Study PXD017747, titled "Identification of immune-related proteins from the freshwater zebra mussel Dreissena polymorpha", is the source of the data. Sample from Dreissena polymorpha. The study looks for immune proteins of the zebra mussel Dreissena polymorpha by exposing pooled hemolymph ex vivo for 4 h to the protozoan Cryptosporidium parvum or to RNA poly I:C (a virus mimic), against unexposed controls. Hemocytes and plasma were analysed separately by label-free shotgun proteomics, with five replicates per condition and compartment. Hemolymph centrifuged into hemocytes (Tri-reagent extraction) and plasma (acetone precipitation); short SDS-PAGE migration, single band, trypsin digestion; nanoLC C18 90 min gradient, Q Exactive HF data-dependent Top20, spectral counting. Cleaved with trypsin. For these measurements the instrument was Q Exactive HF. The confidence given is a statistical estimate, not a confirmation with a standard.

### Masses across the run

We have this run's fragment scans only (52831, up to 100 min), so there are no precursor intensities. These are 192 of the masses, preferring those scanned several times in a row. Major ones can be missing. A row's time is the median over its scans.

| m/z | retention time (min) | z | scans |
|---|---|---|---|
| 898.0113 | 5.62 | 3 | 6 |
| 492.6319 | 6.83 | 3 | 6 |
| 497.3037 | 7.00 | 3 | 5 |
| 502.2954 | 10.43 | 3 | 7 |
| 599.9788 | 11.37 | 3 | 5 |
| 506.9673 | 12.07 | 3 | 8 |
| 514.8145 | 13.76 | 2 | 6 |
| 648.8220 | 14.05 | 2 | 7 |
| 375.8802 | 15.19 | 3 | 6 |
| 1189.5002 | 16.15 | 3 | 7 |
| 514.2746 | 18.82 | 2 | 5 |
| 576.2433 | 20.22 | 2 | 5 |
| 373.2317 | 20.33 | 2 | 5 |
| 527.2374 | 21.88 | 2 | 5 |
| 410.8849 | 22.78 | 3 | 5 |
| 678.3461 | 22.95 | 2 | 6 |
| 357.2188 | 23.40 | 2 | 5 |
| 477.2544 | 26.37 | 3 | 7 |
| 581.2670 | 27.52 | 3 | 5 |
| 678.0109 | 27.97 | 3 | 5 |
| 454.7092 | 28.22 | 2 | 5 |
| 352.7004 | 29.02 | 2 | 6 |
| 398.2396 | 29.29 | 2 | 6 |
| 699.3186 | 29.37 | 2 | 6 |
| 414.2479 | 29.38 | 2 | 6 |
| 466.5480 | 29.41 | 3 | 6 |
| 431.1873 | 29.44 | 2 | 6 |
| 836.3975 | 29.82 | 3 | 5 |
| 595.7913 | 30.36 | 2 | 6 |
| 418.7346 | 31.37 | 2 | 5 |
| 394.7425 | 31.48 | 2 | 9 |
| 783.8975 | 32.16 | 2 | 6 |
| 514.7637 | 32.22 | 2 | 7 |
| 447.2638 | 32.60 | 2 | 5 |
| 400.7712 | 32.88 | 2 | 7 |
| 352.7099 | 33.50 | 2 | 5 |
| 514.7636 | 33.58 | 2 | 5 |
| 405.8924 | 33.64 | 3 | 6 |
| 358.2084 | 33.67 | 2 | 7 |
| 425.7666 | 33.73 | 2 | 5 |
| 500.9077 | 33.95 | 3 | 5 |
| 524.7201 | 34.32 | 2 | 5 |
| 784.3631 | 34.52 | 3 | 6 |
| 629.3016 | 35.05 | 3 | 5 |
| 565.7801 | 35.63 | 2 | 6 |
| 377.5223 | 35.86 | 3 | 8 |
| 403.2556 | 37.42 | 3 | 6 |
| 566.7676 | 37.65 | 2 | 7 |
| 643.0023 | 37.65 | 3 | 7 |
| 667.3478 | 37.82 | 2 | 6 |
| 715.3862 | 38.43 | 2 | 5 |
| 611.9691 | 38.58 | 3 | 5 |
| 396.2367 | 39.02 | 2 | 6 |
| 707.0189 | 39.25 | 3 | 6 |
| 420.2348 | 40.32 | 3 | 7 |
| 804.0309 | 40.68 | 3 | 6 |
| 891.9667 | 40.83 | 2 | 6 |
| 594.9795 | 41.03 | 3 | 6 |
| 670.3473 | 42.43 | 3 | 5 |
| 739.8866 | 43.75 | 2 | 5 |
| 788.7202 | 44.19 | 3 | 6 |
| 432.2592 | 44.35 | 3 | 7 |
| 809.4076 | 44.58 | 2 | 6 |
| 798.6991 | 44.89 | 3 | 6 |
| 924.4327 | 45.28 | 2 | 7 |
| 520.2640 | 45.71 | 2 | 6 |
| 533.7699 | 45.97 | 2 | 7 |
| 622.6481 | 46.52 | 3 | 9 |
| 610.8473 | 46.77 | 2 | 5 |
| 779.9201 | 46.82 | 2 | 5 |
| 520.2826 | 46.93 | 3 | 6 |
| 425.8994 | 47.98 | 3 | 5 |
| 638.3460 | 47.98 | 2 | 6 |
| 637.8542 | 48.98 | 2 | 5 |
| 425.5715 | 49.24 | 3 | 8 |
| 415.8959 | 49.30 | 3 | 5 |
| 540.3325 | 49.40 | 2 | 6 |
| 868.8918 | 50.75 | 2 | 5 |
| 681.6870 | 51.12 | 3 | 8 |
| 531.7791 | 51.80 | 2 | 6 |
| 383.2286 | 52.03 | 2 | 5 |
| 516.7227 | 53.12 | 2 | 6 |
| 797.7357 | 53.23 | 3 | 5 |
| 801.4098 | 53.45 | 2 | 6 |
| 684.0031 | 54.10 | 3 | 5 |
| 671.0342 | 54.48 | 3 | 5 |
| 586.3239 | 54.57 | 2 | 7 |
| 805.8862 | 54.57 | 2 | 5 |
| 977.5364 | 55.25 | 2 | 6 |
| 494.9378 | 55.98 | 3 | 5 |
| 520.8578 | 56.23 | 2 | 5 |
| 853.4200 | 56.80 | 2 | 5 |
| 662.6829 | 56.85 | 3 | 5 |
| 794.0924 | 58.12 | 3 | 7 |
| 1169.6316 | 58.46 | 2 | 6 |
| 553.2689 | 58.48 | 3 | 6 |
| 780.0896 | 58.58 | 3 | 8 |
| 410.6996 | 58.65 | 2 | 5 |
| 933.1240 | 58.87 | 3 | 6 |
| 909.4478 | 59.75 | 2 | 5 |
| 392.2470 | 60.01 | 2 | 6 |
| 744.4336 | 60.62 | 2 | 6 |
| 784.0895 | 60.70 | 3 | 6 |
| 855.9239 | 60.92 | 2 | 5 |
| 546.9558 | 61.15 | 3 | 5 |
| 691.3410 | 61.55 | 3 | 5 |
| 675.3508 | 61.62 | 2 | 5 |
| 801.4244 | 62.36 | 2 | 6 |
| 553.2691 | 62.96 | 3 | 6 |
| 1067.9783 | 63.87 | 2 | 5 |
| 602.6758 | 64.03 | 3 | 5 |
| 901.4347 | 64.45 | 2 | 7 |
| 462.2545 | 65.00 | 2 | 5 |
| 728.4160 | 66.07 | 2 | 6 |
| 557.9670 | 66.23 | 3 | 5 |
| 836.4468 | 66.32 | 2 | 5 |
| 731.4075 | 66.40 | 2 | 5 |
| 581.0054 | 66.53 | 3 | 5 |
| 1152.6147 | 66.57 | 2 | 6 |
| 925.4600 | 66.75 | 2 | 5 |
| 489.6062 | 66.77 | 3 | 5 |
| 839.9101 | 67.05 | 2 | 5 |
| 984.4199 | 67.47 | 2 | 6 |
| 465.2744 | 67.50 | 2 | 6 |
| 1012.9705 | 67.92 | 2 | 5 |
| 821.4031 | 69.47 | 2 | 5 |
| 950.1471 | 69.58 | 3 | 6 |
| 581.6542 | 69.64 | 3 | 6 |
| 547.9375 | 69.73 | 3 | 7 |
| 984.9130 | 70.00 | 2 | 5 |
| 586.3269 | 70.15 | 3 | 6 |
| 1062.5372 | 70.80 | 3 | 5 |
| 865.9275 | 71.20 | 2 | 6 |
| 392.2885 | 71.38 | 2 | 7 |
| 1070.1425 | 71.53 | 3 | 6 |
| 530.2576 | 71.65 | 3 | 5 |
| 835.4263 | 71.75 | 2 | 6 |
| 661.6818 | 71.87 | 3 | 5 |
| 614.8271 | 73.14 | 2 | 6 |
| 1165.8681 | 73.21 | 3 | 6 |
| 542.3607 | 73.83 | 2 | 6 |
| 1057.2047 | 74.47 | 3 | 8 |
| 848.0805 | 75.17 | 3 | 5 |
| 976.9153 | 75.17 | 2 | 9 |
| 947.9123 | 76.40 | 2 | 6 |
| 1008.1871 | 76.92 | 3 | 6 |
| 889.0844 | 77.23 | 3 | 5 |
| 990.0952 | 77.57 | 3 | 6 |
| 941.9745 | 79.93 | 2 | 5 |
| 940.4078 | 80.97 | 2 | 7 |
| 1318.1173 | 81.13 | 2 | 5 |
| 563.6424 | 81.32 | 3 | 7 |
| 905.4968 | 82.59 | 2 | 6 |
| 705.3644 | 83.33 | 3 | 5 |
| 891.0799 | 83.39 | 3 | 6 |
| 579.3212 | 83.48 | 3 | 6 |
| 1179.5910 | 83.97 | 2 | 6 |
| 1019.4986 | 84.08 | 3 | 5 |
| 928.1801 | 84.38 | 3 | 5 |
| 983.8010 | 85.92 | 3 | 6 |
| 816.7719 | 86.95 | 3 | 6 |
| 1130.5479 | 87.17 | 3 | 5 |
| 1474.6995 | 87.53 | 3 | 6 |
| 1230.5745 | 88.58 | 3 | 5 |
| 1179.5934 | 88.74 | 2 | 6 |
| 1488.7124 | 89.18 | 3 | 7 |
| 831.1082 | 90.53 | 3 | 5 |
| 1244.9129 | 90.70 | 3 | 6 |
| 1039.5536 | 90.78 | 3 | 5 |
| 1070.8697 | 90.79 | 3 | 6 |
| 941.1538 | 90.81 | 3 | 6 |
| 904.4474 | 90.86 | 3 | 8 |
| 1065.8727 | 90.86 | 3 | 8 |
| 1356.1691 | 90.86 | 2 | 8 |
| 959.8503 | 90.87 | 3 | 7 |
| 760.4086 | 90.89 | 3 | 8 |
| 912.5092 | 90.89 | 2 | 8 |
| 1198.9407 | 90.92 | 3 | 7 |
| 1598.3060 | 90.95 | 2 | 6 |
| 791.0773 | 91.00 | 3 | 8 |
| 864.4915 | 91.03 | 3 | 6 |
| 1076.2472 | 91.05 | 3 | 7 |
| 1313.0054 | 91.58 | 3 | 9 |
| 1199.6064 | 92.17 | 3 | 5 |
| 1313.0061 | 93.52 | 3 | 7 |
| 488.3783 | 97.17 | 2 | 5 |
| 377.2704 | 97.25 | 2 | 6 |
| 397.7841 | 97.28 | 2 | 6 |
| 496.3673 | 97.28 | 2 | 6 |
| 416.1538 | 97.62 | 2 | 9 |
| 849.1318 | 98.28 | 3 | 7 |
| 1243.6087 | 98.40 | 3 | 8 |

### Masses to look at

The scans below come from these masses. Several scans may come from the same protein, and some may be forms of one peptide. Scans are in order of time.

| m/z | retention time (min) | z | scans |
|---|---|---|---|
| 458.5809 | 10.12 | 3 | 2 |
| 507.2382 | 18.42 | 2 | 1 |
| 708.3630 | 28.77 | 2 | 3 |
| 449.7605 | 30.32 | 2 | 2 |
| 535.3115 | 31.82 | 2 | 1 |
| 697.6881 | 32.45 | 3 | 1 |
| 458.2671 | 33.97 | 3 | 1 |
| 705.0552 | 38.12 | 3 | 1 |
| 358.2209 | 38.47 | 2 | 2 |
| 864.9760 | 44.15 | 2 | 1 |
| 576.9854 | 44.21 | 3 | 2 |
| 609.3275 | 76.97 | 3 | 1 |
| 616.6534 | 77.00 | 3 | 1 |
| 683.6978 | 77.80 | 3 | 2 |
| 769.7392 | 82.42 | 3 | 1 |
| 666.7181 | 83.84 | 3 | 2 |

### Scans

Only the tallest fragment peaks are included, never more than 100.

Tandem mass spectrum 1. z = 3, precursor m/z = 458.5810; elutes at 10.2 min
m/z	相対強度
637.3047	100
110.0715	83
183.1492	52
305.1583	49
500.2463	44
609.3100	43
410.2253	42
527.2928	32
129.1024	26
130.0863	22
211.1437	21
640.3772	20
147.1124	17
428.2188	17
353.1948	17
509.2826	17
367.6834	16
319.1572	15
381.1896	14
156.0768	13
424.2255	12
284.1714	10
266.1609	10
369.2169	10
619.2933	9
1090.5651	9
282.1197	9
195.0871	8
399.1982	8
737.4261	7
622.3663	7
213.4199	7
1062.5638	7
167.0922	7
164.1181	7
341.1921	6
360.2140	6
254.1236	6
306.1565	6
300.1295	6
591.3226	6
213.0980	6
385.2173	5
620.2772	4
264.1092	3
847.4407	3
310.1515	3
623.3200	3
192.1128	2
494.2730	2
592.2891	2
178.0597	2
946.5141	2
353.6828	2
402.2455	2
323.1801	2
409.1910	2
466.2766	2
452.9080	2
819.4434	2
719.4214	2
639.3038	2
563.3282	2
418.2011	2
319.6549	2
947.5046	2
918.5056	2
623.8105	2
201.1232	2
Peptide candidates:
#1 VERDHPLVSGHK (0.99)
Source protein: Coronin (DPMN_178952, A0A9D4EDQ1)
Ion assignments: [(147.1124, "y1"), (284.1714, "y2"), (341.1921, "y3"), (428.2188, "y4"), (527.2928, "y5"), (640.3772, "y6"), (737.4261, "y7"), (369.2169, "y7(2+)"), (385.2173, "b3"), (500.2463, "b4"), (637.3047, "b5"), (319.1572, "b5(2+)"), (367.6834, "b6(2+)"), (847.4407, "b7"), (424.2255, "b7(2+)"), (946.5141, "b8"), (1090.5651, "b10"), (129.1024, "y1-18"), (130.0863, "y1-17"), (266.1609, "y2-18"), (323.1801, "y3-18"), (509.2826, "y5-18"), (622.3663, "y6-18"), (719.4214, "y7-18"), (360.2140, "y7-18(2+)"), (619.2933, "b5-18"), (620.2772, "b5-17"), (310.1515, "b5-18(2+)"), (201.1232, "a2"), (609.3100, "a5"), (819.4434, "a7"), (1062.5638, "a10"), (452.9080, "precursor-17(3+)"), (167.0922, "int GH-28"), (183.1492, "int PL-28"), (195.0871, "int GH"), (211.1437, "int PL"), (264.1092, "int SGH-18"), (282.1197, "int SGH"), (381.1896, "int VSGH"), (409.1910, "int RDH"), (591.3226, "int PLVSGH"), (110.0715, "Imm-H")]

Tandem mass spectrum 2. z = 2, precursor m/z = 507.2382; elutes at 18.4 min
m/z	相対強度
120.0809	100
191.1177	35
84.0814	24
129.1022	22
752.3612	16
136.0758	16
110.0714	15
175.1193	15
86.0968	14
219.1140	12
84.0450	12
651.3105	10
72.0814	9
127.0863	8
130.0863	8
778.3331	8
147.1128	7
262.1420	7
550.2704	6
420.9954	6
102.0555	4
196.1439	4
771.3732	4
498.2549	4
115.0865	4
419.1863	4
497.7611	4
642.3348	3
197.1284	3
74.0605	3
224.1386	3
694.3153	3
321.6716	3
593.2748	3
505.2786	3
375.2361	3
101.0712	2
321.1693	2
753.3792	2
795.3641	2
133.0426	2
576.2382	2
Peptide candidates:
#1 FATTC(cam)K(carb)DK (0.75)
#2 (carb)-FATTC(cam)KDK (0.10)
#3 other (0.15)
The peaks do not settle the modification site.
Source protein: Coronin (DPMN_178952, A0A9D4EDQ1)
Ion assignments for the leading candidate: [(147.1128, "y1"), (262.1420, "y2"), (593.2748, "y4"), (694.3153, "y5"), (795.3641, "y6"), (219.1140, "b2"), (129.1022, "y1-18"), (130.0863, "y1-17"), (576.2382, "y4-17"), (778.3331, "y6-17"), (191.1177, "a2"), (74.0605, "Imm-T"), (84.0814, "Imm-K-17"), (120.0809, "Imm-F"), (133.0426, "Imm-C(cam)")]

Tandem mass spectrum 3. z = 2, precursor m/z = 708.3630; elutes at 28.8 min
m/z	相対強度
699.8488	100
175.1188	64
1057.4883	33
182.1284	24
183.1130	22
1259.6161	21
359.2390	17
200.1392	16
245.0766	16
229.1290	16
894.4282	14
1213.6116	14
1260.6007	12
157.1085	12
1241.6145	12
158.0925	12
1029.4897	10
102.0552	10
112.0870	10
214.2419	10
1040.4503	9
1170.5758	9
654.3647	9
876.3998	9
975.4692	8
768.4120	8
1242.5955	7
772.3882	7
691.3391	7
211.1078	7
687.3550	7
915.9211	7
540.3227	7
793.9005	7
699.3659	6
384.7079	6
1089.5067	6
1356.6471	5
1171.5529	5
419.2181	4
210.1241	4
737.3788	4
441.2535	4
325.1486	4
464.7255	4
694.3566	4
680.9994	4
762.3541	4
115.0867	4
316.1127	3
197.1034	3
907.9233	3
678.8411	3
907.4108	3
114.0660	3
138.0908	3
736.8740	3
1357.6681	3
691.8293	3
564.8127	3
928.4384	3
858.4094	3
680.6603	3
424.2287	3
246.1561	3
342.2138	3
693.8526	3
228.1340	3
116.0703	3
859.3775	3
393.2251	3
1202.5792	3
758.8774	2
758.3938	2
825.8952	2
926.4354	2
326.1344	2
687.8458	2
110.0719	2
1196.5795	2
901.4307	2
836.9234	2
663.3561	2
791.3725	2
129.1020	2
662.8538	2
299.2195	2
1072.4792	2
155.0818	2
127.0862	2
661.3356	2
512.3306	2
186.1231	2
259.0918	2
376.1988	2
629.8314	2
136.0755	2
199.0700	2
Peptide candidates:
#1 RGLNVNNC(cam)EIAR (0.99)
Source protein: Coronin (DPMN_178952, A0A9D4EDQ1)
Ion assignments: [(175.1188, "y1"), (246.1561, "y2"), (359.2390, "y3"), (762.3541, "y6"), (876.3998, "y7"), (975.4692, "y8"), (1089.5067, "y9"), (1202.5792, "y10"), (1259.6161, "y11"), (441.2535, "b4"), (540.3227, "b5"), (654.3647, "b6"), (768.4120, "b7"), (384.7079, "b7(2+)"), (928.4384, "b8"), (464.7255, "b8(2+)"), (1057.4883, "b9"), (1170.5758, "b10"), (1241.6145, "b11"), (157.1085, "y1-18"), (158.0925, "y1-17"), (229.1290, "y2-17"), (342.2138, "y3-17"), (859.3775, "y7-17"), (1072.4792, "y9-17"), (1242.5955, "y11-17"), (197.1034, "b2-17"), (424.2287, "b4-17"), (376.1988, "b7-17(2+)"), (1040.4503, "b9-17"), (299.2195, "a3"), (512.3306, "a5"), (1029.4897, "a9"), (1213.6116, "a11"), (699.3659, "precursor-18(2+)"), (699.8488, "precursor-17(2+)"), (200.1392, "int LN-28"), (228.1340, "int LN"), (102.0552, "Imm-E"), (112.0870, "Imm-R-17")]

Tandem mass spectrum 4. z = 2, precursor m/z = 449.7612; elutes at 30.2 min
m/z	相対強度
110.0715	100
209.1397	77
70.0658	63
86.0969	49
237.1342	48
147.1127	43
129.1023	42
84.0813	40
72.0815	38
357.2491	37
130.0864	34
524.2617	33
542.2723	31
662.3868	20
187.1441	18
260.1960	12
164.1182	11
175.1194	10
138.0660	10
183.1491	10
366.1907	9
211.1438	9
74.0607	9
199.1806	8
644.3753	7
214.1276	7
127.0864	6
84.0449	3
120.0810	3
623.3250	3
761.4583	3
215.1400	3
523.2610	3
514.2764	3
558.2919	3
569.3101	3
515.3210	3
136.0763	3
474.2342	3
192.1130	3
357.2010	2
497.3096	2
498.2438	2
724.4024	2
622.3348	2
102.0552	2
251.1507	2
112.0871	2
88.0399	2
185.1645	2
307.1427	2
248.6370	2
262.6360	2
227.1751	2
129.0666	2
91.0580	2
Peptide candidates:
#1 HVFGTPLK (0.99)
Source protein: Coronin (DPMN_178952, A0A9D4EDQ1)
Ion assignments: [(147.1127, "y1"), (260.1960, "y2"), (357.2491, "y3"), (515.3210, "y5"), (662.3868, "y6"), (761.4583, "y7"), (237.1342, "b2"), (542.2723, "b5"), (129.1023, "y1-18"), (130.0864, "y1-17"), (497.3096, "y5-18"), (644.3753, "y6-18"), (366.1907, "b3-18"), (524.2617, "b5-18"), (262.6360, "b5-18(2+)"), (209.1397, "a2"), (514.2764, "a5"), (183.1491, "int PL-28"), (211.1438, "int PL"), (70.0658, "Imm-P"), (72.0815, "Imm-V"), (74.0607, "Imm-T"), (84.0813, "Imm-K-17"), (86.0969, "Imm-L/I"), (110.0715, "Imm-H"), (120.0810, "Imm-F")]

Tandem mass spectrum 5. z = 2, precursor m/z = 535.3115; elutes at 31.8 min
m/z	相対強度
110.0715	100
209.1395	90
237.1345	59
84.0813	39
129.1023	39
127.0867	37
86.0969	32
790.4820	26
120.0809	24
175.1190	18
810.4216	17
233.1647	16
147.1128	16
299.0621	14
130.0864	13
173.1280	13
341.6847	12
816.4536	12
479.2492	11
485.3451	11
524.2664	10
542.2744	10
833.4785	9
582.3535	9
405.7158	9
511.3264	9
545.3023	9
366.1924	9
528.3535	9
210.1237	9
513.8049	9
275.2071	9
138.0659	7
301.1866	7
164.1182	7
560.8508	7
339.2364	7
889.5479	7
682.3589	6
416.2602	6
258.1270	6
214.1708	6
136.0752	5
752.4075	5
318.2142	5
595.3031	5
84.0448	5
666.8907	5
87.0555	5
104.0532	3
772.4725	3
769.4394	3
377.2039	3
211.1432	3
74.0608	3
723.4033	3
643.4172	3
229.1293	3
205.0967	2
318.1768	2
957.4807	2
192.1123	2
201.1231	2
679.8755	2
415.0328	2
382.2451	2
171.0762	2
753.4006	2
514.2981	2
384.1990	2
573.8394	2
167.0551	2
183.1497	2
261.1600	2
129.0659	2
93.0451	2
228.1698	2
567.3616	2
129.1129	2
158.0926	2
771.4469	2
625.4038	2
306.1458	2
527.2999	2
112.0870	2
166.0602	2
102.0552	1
Against scan 4, this peptide measures about 171.10 Da heavier. Recurring here: that scan's b2, b5 and y1. Moved by the same mass: that scan's y3 to 528.3535 (y4 here), y6 to 833.4785 (y7 here).
Peptide candidates:
#1 HVFGTPLK(carb)K (0.90)
Source protein: Coronin (DPMN_178952, A0A9D4EDQ1)
Ion assignments: [(147.1128, "y1"), (318.2142, "y2"), (528.3535, "y4"), (833.4785, "y7"), (237.1345, "b2"), (384.1990, "b3"), (542.2744, "b5"), (752.4075, "b7"), (129.1023, "y1-18"), (130.0864, "y1-17"), (301.1866, "y2-17"), (511.3264, "y4-17"), (816.4536, "y7-17"), (366.1924, "b3-18"), (524.2664, "b5-18"), (209.1395, "a2"), (183.1497, "int PL-28"), (205.0967, "int FG"), (211.1432, "int PL"), (306.1458, "int FGT"), (382.2451, "int PLK(carb)"), (74.0608, "Imm-T"), (84.0813, "Imm-K-17"), (86.0969, "Imm-L/I"), (110.0715, "Imm-H"), (120.0809, "Imm-F")]

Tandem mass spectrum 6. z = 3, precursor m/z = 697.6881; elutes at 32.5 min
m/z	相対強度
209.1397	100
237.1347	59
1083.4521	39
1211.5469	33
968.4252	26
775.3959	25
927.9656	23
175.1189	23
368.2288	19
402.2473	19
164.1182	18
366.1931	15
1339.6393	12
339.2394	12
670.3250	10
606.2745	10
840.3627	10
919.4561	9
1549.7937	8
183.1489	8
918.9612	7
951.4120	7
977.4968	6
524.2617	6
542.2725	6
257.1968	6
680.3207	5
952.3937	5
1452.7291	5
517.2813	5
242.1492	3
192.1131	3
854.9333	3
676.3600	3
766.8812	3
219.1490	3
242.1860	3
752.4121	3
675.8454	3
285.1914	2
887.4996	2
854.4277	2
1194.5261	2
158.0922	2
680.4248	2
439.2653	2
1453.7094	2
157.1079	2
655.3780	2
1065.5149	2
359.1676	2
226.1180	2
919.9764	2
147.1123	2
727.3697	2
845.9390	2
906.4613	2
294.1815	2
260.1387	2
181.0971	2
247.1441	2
Compared with scan 4, this peptide measures about 1192.53 Da heavier. Recurring here: that scan's b2 and b5. Moved by the same mass: scan 4's y1 to 1339.6393 (y10 here), y2 to 1452.7291 (y11 here), y3 to 1549.7937 (y12 here).
Peptide candidates:
#1 HVFGTPLKKDQC(cam)YDNIR (0.99)
Source protein: Coronin (DPMN_178952, A0A9D4EDQ1)
Ion assignments: [(175.1189, "y1"), (402.2473, "y3"), (840.3627, "y6"), (968.4252, "y7"), (1083.4521, "y8"), (1211.5469, "y9"), (606.2745, "y9(2+)"), (1339.6393, "y10"), (670.3250, "y10(2+)"), (1452.7291, "y11"), (1549.7937, "y12"), (775.3959, "y12(2+)"), (854.4277, "y14(2+)"), (927.9656, "y15(2+)"), (977.4968, "y16(2+)"), (237.1347, "b2"), (542.2725, "b5"), (752.4121, "b7"), (157.1079, "y1-18"), (158.0922, "y1-17"), (1194.5261, "y9-17"), (766.8812, "y12-17(2+)"), (918.9612, "y15-18(2+)"), (919.4561, "y15-17(2+)"), (366.1931, "b3-18"), (524.2617, "b5-18"), (209.1397, "a2"), (219.1490, "int VF-28"), (242.1860, "int LK"), (247.1441, "int VF"), (257.1968, "int KK"), (339.2394, "int PLK"), (854.9333, "y14(2+) isotope")]

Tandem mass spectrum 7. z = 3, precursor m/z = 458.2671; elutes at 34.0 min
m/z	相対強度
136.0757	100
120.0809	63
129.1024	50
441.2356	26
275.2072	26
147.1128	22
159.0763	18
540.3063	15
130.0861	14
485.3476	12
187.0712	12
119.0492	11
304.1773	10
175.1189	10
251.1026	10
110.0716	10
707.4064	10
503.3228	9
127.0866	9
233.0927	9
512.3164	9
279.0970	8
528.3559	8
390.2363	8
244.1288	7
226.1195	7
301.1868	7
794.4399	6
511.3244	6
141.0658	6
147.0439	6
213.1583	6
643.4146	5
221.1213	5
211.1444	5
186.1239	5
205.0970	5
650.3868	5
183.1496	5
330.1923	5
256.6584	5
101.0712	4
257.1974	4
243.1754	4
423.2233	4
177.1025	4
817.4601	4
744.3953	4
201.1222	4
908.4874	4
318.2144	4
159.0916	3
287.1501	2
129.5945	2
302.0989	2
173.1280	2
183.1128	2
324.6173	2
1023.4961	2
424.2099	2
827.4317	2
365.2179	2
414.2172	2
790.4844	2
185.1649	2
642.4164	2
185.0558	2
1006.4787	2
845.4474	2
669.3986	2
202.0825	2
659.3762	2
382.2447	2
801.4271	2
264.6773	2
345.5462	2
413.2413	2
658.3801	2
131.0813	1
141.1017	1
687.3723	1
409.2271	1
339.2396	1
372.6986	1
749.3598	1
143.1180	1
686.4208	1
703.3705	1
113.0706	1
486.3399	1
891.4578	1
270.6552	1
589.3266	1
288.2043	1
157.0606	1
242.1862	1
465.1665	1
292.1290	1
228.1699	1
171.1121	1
Relative to scan 5, the neutral mass is about 303.17 Da heavier. Recurring here: that scan's y1, y2 and y4. Moved by the same mass: that scan's b2 to 540.3063 (b4 here), b3 to 687.3723 (b5 here), b5 to 845.4474 (b7 here).
Peptide candidates:
#1 FRHVFGTPLK(carb)K (0.85)
#2 other (0.15)
Source protein: Coronin (DPMN_178952, A0A9D4EDQ1)
Ion assignments: [(147.1128, "y1"), (318.2144, "y2"), (528.3559, "y4"), (264.6773, "y4(2+)"), (686.4208, "y6"), (304.1773, "b2"), (441.2356, "b3"), (221.1213, "b3(2+)"), (540.3063, "b4"), (270.6552, "b4(2+)"), (687.3723, "b5"), (744.3953, "b6"), (372.6986, "b6(2+)"), (845.4474, "b7"), (423.2233, "b7(2+)"), (129.1024, "y1-18"), (130.0861, "y1-17"), (301.1868, "y2-17"), (511.3244, "y4-17"), (669.3986, "y6-17"), (287.1501, "b2-17"), (424.2099, "b3-17"), (827.4317, "b7-18"), (414.2172, "b7-18(2+)"), (413.2413, "a3"), (659.3762, "a5"), (382.2447, "int PLK(carb)"), (110.0716, "Imm-H"), (120.0809, "Imm-F")]

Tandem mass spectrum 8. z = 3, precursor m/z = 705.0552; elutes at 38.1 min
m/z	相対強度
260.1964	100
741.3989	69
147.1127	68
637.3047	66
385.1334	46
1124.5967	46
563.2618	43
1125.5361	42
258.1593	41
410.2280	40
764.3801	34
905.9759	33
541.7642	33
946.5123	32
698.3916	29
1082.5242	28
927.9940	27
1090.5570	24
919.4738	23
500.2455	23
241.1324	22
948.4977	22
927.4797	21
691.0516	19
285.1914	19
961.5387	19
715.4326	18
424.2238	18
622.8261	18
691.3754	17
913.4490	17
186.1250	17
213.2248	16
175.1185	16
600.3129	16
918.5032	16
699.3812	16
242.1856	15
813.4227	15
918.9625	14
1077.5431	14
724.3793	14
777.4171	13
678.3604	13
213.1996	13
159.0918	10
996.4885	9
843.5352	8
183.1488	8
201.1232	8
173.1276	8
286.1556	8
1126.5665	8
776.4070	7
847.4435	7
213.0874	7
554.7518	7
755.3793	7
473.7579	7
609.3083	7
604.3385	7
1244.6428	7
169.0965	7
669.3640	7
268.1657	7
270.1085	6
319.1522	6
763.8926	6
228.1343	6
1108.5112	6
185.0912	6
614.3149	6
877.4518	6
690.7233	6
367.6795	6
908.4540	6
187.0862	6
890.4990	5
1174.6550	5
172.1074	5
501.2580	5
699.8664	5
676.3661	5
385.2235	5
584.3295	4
Compared with scan 1, the neutral mass is about 739.42 Da heavier. Recurring here: scan 1's b5, b5(2+), b6(2+), b7, b7(2+), b8, b10 and y1.
Peptide candidates:
#1 VERDHPLVSGHK(carb)GAVLDIK (0.85)
#2 other (0.15)
Source protein: Coronin (DPMN_178952, A0A9D4EDQ1)
Ion assignments: [(147.1127, "y1"), (260.1964, "y2"), (715.4326, "y7"), (584.3295, "y11(2+)"), (385.2235, "b3"), (500.2455, "b4"), (637.3047, "b5"), (319.1522, "b5(2+)"), (367.6795, "b6(2+)"), (847.4435, "b7"), (424.2238, "b7(2+)"), (946.5123, "b8"), (473.7579, "b8(2+)"), (1090.5570, "b10"), (614.3149, "b11(2+)"), (699.8664, "b12(2+)"), (763.8926, "b14(2+)"), (813.4227, "b15(2+)"), (927.4797, "b17(2+)"), (242.1856, "y2-18"), (285.1914, "y5-18(2+)"), (755.3793, "b14-17(2+)"), (918.9625, "b17-17(2+)"), (201.1232, "a2"), (609.3083, "a5"), (699.3812, "precursor-17(3+)"), (228.1343, "int GAV")]

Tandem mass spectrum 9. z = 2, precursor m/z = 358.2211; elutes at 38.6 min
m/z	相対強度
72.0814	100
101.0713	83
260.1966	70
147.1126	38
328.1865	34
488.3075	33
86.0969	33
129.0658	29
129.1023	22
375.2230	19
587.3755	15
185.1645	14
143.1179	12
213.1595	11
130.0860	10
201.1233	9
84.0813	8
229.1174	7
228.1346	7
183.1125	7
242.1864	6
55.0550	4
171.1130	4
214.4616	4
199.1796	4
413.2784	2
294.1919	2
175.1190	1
Peptide candidates:
#1 GAVLDIK (0.85)
#2 other (0.15)
Source protein: Coronin (DPMN_178952, A0A9D4EDQ1)
Ion assignments: [(147.1126, "y1"), (260.1966, "y2"), (375.2230, "y3"), (488.3075, "y4"), (587.3755, "y5"), (294.1919, "y5(2+)"), (129.0658, "b2"), (228.1346, "b3"), (129.1023, "y1-18"), (130.0860, "y1-17"), (242.1864, "y2-18"), (101.0713, "a2"), (143.1179, "int AV-28"), (171.1130, "int AV"), (185.1645, "int VL-28"), (201.1233, "int LD-28"), (213.1595, "int VL"), (229.1174, "int LD"), (328.1865, "int VLD"), (72.0814, "Imm-V"), (84.0813, "Imm-K-17"), (86.0969, "Imm-L/I")]

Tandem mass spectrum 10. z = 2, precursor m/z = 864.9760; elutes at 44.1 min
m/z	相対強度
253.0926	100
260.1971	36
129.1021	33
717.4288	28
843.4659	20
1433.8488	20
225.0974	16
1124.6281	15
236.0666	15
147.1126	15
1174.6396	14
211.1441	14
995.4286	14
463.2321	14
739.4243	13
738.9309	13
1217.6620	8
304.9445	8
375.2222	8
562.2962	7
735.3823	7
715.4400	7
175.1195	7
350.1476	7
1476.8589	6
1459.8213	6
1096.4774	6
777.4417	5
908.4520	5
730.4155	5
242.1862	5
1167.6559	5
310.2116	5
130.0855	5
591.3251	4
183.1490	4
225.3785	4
Against scan 8, this peptide measures about 384.21 Da lighter. Recurring here: that scan's y1, y2 and y7. Moved by the same mass, divided by the ion's charge: that scan's b5 to 253.0926 (b2 here), b7 to 463.2321 (b4 here), b8 to 562.2962 (b5 here), b17(2+) to 735.3823 (b14(2+) here).
Peptide candidates:
#1 DHPLVSGHK(carb)GAVLDIK (0.80)
#2 other (0.20)
Source protein: Coronin (DPMN_178952, A0A9D4EDQ1), if the peptide is right
Ion assignments: [(147.1126, "y1"), (260.1971, "y2"), (375.2222, "y3"), (715.4400, "y7"), (1167.6559, "y11"), (1476.8589, "y14"), (738.9309, "y14(2+)"), (253.0926, "b2"), (350.1476, "b3"), (463.2321, "b4"), (562.2962, "b5"), (735.3823, "b14(2+)"), (129.1021, "y1-18"), (130.0855, "y1-17"), (242.1862, "y2-18"), (1459.8213, "y14-17"), (730.4155, "y14-17(2+)"), (225.0974, "a2"), (183.1490, "int PL-28"), (211.1441, "int PL"), (310.2116, "int PLV"), (591.3251, "int PLVSGH")]

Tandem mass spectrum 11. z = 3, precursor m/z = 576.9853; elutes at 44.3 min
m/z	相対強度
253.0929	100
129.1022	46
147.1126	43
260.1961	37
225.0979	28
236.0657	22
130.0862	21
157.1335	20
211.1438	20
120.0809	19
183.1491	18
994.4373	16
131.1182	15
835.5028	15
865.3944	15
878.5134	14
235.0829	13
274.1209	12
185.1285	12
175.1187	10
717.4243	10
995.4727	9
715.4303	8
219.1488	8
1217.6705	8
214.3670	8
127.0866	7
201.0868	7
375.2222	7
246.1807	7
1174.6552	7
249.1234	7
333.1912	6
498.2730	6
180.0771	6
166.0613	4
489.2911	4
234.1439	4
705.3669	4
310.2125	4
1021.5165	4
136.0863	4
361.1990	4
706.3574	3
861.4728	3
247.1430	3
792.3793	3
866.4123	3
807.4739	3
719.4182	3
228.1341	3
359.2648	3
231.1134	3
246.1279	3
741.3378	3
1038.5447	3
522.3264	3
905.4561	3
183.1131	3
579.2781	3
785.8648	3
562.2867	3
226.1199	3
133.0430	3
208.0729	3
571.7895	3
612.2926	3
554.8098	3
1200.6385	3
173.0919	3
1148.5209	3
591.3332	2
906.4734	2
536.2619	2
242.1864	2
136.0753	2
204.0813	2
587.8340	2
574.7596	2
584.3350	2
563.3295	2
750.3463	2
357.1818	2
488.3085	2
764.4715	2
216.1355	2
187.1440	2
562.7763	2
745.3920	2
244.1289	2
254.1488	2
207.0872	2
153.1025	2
Against scan 8, the neutral mass is about 384.21 Da lighter. The peaks in common include that scan's y1, y2, y7 and y11(2+). Shifted by that mass, divided by the ion's charge: that scan's b5 to 253.0929 (b2 here), b10 to 706.3574 (b7 here), b14(2+) to 571.7895 (b11(2+) here).
Peptide candidates:
#1 DHPLVSGHK(carb)GAVLDIK (0.85)
#2 other (0.15)
Source protein: Coronin (DPMN_178952, A0A9D4EDQ1)
Ion assignments: [(147.1126, "y1"), (260.1961, "y2"), (375.2222, "y3"), (488.3085, "y4"), (715.4303, "y7"), (584.3350, "y11(2+)"), (807.4739, "y15(2+)"), (253.0929, "b2"), (706.3574, "b7"), (536.2619, "b10(2+)"), (571.7895, "b11(2+)"), (129.1022, "y1-18"), (130.0862, "y1-17"), (242.1864, "y2-18"), (235.0829, "b2-18"), (562.7763, "b11-18(2+)"), (225.0979, "a2"), (226.1199, "int VSG-18"), (228.1341, "int GAV"), (244.1289, "int VSG"), (310.2125, "int PLV")]

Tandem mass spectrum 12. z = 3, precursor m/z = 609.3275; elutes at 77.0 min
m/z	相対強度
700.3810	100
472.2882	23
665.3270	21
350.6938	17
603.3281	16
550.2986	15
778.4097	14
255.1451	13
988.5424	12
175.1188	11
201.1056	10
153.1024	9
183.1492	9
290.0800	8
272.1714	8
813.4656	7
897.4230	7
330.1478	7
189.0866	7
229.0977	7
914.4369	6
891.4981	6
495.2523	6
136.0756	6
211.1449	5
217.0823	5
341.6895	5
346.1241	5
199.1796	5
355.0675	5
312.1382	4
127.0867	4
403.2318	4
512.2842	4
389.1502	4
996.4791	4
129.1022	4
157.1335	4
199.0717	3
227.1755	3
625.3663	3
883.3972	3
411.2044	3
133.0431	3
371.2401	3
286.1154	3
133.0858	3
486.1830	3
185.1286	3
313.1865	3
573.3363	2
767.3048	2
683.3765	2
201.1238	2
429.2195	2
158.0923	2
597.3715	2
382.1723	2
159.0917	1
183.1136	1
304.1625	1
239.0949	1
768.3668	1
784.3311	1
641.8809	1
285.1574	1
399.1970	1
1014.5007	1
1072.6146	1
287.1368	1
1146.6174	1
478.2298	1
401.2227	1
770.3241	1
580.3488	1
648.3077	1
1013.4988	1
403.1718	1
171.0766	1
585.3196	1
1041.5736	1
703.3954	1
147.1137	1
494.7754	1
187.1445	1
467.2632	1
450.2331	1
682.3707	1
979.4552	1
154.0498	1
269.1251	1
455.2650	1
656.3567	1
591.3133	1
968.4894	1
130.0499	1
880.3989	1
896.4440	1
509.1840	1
Peptide candidates:
#1 LLNNGLC(cam)EVIPMTVPR (0.99)
Source protein: Coronin (DPMN_178952, A0A9D4EDQ1)
Ion assignments: [(175.1188, "y1"), (272.1714, "y2"), (371.2401, "y3"), (472.2882, "y4"), (603.3281, "y5"), (700.3810, "y6"), (350.6938, "y6(2+)"), (813.4656, "y7"), (1041.5736, "y9"), (227.1755, "b2"), (455.2650, "b4"), (512.2842, "b5"), (625.3663, "b6"), (914.4369, "b8"), (1013.4988, "b9"), (158.0923, "y1-17"), (255.1451, "y2-17"), (585.3196, "y5-18"), (682.3707, "y6-18"), (341.6895, "y6-18(2+)"), (495.2523, "b5-17"), (768.3668, "b7-17"), (996.4791, "b9-17"), (199.1796, "a2"), (597.3715, "a6"), (183.1136, "int TV-18"), (183.1492, "int IP-28"), (201.1238, "int TV"), (211.1449, "int IP"), (285.1574, "int NGL"), (286.1154, "int NNG"), (290.0800, "int C(cam)E"), (312.1382, "int PMT-18"), (330.1478, "int PMT"), (389.1502, "int C(cam)EV"), (399.1970, "int LNNG"), (429.2195, "int PMTV"), (133.0431, "Imm-C(cam)"), (1014.5007, "b9 isotope")]

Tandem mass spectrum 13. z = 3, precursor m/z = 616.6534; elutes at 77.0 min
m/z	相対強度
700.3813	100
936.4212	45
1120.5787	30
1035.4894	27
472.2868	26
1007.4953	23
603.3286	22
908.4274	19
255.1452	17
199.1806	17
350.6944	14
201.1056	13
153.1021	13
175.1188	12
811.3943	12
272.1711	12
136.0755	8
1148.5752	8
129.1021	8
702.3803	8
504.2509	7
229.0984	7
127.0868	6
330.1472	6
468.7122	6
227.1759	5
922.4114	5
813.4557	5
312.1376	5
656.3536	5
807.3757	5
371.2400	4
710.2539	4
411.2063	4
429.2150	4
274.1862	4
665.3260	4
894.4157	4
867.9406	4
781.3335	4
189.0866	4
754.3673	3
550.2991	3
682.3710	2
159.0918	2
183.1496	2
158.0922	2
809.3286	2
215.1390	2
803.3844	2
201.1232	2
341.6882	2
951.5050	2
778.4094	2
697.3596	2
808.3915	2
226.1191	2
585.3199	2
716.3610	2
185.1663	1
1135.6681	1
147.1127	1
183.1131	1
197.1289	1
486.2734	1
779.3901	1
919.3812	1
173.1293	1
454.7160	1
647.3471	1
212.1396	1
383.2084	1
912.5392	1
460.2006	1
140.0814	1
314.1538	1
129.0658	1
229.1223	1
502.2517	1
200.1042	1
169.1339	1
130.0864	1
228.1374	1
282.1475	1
Peptide candidates: unidentified

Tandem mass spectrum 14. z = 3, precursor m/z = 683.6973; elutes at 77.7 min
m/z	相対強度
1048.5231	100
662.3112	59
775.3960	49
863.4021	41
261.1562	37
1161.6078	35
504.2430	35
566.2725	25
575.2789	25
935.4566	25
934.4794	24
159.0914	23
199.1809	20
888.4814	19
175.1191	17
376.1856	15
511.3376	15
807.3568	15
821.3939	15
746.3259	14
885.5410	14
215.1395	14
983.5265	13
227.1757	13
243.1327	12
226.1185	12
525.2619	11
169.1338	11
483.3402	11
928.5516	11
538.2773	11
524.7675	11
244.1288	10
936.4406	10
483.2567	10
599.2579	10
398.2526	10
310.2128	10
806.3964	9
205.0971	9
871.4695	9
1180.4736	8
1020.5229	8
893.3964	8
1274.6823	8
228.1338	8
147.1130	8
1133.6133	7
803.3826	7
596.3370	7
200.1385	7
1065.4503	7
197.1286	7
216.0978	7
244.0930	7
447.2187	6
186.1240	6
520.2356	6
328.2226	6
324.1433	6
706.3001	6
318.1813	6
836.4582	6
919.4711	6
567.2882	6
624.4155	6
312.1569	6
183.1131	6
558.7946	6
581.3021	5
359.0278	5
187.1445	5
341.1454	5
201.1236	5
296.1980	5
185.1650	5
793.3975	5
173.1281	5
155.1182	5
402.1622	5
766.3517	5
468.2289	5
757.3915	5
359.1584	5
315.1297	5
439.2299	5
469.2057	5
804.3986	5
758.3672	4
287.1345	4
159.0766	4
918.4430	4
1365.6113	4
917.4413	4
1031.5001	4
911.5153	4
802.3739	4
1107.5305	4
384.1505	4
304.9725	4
Peptide candidates:
#1 IEWHPSALNILLSAGADNK (0.99)
Source protein: Coronin (DPMN_178952, A0A9D4EDQ1)
Ion assignments: [(147.1130, "y1"), (261.1562, "y2"), (376.1856, "y3"), (447.2187, "y4"), (504.2430, "y5"), (575.2789, "y6"), (662.3112, "y7"), (775.3960, "y8"), (888.4814, "y9"), (243.1327, "b2"), (566.2725, "b4"), (821.3939, "b7"), (934.4794, "b8"), (1048.5231, "b9"), (524.7675, "b9(2+)"), (1161.6078, "b10"), (581.3021, "b10(2+)"), (1274.6823, "b11"), (244.1288, "y2-17"), (359.1584, "y3-17"), (757.3915, "y8-18"), (758.3672, "y8-17"), (803.3826, "b7-18"), (1031.5001, "b9-17"), (215.1395, "a2"), (538.2773, "a4"), (793.3975, "a7"), (1020.5229, "a9"), (1133.6133, "a10"), (159.0766, "int SA"), (173.1281, "int LS-28"), (183.1131, "int LS-18"), (199.1809, "int IL-28"), (200.1385, "int LN-28"), (201.1236, "int LS"), (216.0978, "int SAG"), (227.1757, "int IL"), (228.1338, "int LN"), (244.0930, "int GAD"), (287.1345, "int SAGA"), (315.1297, "int AGAD"), (324.1433, "int WH"), (483.2567, "int PSALN"), (596.3370, "int PSALNI"), (159.0914, "Imm-W")]

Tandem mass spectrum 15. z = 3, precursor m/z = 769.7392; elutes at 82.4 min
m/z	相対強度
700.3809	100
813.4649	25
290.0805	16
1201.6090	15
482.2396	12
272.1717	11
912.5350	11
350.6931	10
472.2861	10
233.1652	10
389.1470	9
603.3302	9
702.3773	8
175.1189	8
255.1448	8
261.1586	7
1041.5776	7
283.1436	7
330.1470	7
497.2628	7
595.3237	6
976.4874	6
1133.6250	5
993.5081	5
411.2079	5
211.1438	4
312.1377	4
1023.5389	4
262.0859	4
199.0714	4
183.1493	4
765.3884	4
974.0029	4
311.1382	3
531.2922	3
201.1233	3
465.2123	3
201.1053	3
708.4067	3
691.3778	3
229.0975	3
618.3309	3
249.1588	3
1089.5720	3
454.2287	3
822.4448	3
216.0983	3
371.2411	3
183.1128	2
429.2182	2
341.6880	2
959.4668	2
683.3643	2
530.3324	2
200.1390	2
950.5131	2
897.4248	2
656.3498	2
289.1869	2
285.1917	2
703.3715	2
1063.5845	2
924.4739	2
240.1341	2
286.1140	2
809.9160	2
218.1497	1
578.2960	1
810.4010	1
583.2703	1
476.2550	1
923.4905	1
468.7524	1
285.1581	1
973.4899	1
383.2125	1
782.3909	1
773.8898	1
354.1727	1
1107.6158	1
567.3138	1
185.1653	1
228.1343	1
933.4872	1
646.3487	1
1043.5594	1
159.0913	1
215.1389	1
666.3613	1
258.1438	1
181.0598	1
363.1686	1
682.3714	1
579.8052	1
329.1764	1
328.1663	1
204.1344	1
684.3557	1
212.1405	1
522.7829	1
Compared with scan 12, this peptide measures about 481.24 Da heavier. Shared peaks include scan 12's y2, y3, y4, y5, y6, y6(2+), y7 and y9. Shifted by that mass: scan 12's b2 to 708.4067 (b5 here), b5 to 993.5081 (b8 here).
Peptide candidates:
#1 FYK(carb)LLNNGLC(cam)EVIPMTVPR (0.85)
#2 other (0.15)
Source protein: Coronin (DPMN_178952, A0A9D4EDQ1)
Ion assignments: [(175.1189, "y1"), (272.1717, "y2"), (371.2411, "y3"), (472.2861, "y4"), (603.3302, "y5"), (700.3809, "y6"), (350.6931, "y6(2+)"), (813.4649, "y7"), (912.5350, "y8"), (1041.5776, "y9"), (1201.6090, "y10"), (666.3613, "y17(3+)"), (311.1382, "b2"), (482.2396, "b3"), (595.3237, "b4"), (708.4067, "b5"), (822.4448, "b6"), (468.7524, "b7(2+)"), (993.5081, "b8"), (497.2628, "b8(2+)"), (255.1448, "y2-17"), (228.1343, "y4-17(2+)"), (682.3714, "y6-18"), (683.3643, "y6-17"), (341.6880, "y6-18(2+)"), (465.2123, "b3-17"), (578.2960, "b4-17"), (691.3778, "b5-17"), (976.4874, "b8-17"), (1089.5720, "b9-17"), (283.1436, "a2"), (183.1128, "int TV-18"), (183.1493, "int IP-28"), (201.1233, "int TV"), (211.1438, "int IP"), (262.0859, "int C(cam)E-28"), (285.1581, "int NGL"), (285.1917, "int K(carb)L"), (286.1140, "int NNG"), (290.0805, "int C(cam)E"), (312.1377, "int PMT-18"), (330.1470, "int PMT"), (389.1470, "int C(cam)EV"), (429.2182, "int PMTV")]

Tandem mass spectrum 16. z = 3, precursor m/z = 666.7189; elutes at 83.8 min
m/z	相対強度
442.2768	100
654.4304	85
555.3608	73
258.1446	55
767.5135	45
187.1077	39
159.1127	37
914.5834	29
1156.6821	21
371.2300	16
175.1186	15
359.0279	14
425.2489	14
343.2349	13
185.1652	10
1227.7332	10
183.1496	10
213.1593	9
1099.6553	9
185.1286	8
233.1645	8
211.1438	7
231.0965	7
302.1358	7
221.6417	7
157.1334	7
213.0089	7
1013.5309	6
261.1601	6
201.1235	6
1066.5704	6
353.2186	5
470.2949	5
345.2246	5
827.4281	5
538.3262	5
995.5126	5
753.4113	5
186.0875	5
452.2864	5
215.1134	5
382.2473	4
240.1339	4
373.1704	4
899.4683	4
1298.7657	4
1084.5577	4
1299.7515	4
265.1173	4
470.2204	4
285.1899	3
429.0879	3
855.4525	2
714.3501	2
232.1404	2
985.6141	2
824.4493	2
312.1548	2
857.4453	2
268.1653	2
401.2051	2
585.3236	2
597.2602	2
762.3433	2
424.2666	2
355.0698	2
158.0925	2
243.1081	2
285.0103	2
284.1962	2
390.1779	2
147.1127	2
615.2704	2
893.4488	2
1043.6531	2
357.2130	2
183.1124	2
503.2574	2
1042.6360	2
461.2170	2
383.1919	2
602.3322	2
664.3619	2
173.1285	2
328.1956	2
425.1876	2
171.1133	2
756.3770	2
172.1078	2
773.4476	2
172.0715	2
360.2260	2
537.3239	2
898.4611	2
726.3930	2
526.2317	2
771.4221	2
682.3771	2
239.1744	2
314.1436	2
Peptide candidates:
#1 SVAIVTEAAGGGAFLVLPLGR (0.99)
Source protein: Coronin (DPMN_178952, A0A9D4EDQ1)
Ion assignments: [(175.1186, "y1"), (232.1404, "y2"), (345.2246, "y3"), (442.2768, "y4"), (221.6417, "y4(2+)"), (555.3608, "y5"), (654.4304, "y6"), (767.5135, "y7"), (914.5834, "y8"), (985.6141, "y9"), (1042.6360, "y10"), (1099.6553, "y11"), (1156.6821, "y12"), (1227.7332, "y13"), (1298.7657, "y14"), (187.1077, "b2"), (258.1446, "b3"), (371.2300, "b4"), (470.2949, "b5"), (771.4221, "b8"), (1013.5309, "b12"), (1084.5577, "b13"), (158.0925, "y1-17"), (215.1134, "y2-17"), (328.1956, "y3-17"), (424.2666, "y4-18"), (425.2489, "y4-17"), (538.3262, "y5-17"), (240.1339, "b3-18"), (353.2186, "b4-18"), (452.2864, "b5-18"), (682.3771, "b7-18"), (753.4113, "b8-18"), (824.4493, "b9-18"), (995.5126, "b12-18"), (159.1127, "a2"), (343.2349, "a4"), (157.1334, "int AI-28"), (171.1133, "int VA"), (172.0715, "int GGG"), (173.1285, "int VT-28"), (183.1124, "int VT-18"), (183.1496, "int LP-28"), (185.1286, "int AI"), (185.1652, "int IV-28"), (186.0875, "int AGG"), (201.1235, "int VT"), (211.1438, "int LP"), (213.1593, "int IV"), (231.0965, "int TE"), (233.1645, "int FL-28"), (243.1081, "int AGGG"), (261.1601, "int FL"), (268.1653, "int PLG"), (284.1962, "int VAI"), (302.1358, "int TEA"), (360.2260, "int FLV"), (373.1704, "int TEAA"), (401.2051, "int VTEA")]

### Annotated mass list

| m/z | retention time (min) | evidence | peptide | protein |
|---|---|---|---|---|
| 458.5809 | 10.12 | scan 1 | VERDHPLVSGHK | Coronin (A0A9D4EDQ1) |
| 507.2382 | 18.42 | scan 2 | FATTC(cam)K(carb)DK (site uncertain) | Coronin (A0A9D4EDQ1) |
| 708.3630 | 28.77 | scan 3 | RGLNVNNC(cam)EIAR | Coronin (A0A9D4EDQ1) |
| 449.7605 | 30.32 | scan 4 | HVFGTPLK | Coronin (A0A9D4EDQ1) |
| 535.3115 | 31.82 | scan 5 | HVFGTPLK(carb)K | Coronin (A0A9D4EDQ1) |
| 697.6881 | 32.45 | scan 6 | HVFGTPLKKDQC(cam)YDNIR | Coronin (A0A9D4EDQ1) |
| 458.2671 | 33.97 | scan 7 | FRHVFGTPLK(carb)K | Coronin (A0A9D4EDQ1) |
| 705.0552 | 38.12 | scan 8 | VERDHPLVSGHK(carb)GAVLDIK | Coronin (A0A9D4EDQ1) |
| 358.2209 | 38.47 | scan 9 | GAVLDIK | Coronin (A0A9D4EDQ1) |
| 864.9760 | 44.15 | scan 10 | DHPLVSGHK(carb)GAVLDIK (uncertain) | Coronin (A0A9D4EDQ1), if the peptide is right |
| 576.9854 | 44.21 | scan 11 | DHPLVSGHK(carb)GAVLDIK | Coronin (A0A9D4EDQ1) |
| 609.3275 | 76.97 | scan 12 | LLNNGLC(cam)EVIPMTVPR | Coronin (A0A9D4EDQ1) |
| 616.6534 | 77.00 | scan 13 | unlabelled | - |
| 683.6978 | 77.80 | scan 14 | IEWHPSALNILLSAGADNK | Coronin (A0A9D4EDQ1) |
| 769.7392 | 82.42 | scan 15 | FYK(carb)LLNNGLC(cam)EVIPMTVPR | Coronin (A0A9D4EDQ1) |
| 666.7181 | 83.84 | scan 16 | SVAIVTEAAGGGAFLVLPLGR | Coronin (A0A9D4EDQ1) |

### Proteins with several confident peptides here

- Scans 1, 2, 3, 4, 5, 6, 7, 8, 9, 11, 12, 14, 15 and 16: 14 peptides of Coronin (DPMN_178952, A0A9D4EDQ1). These scans cover residues 10-28, 45-65, 69-87, 138-156, 189-196 and 322-352 of its 561 residues. Scan 10 may belong here too.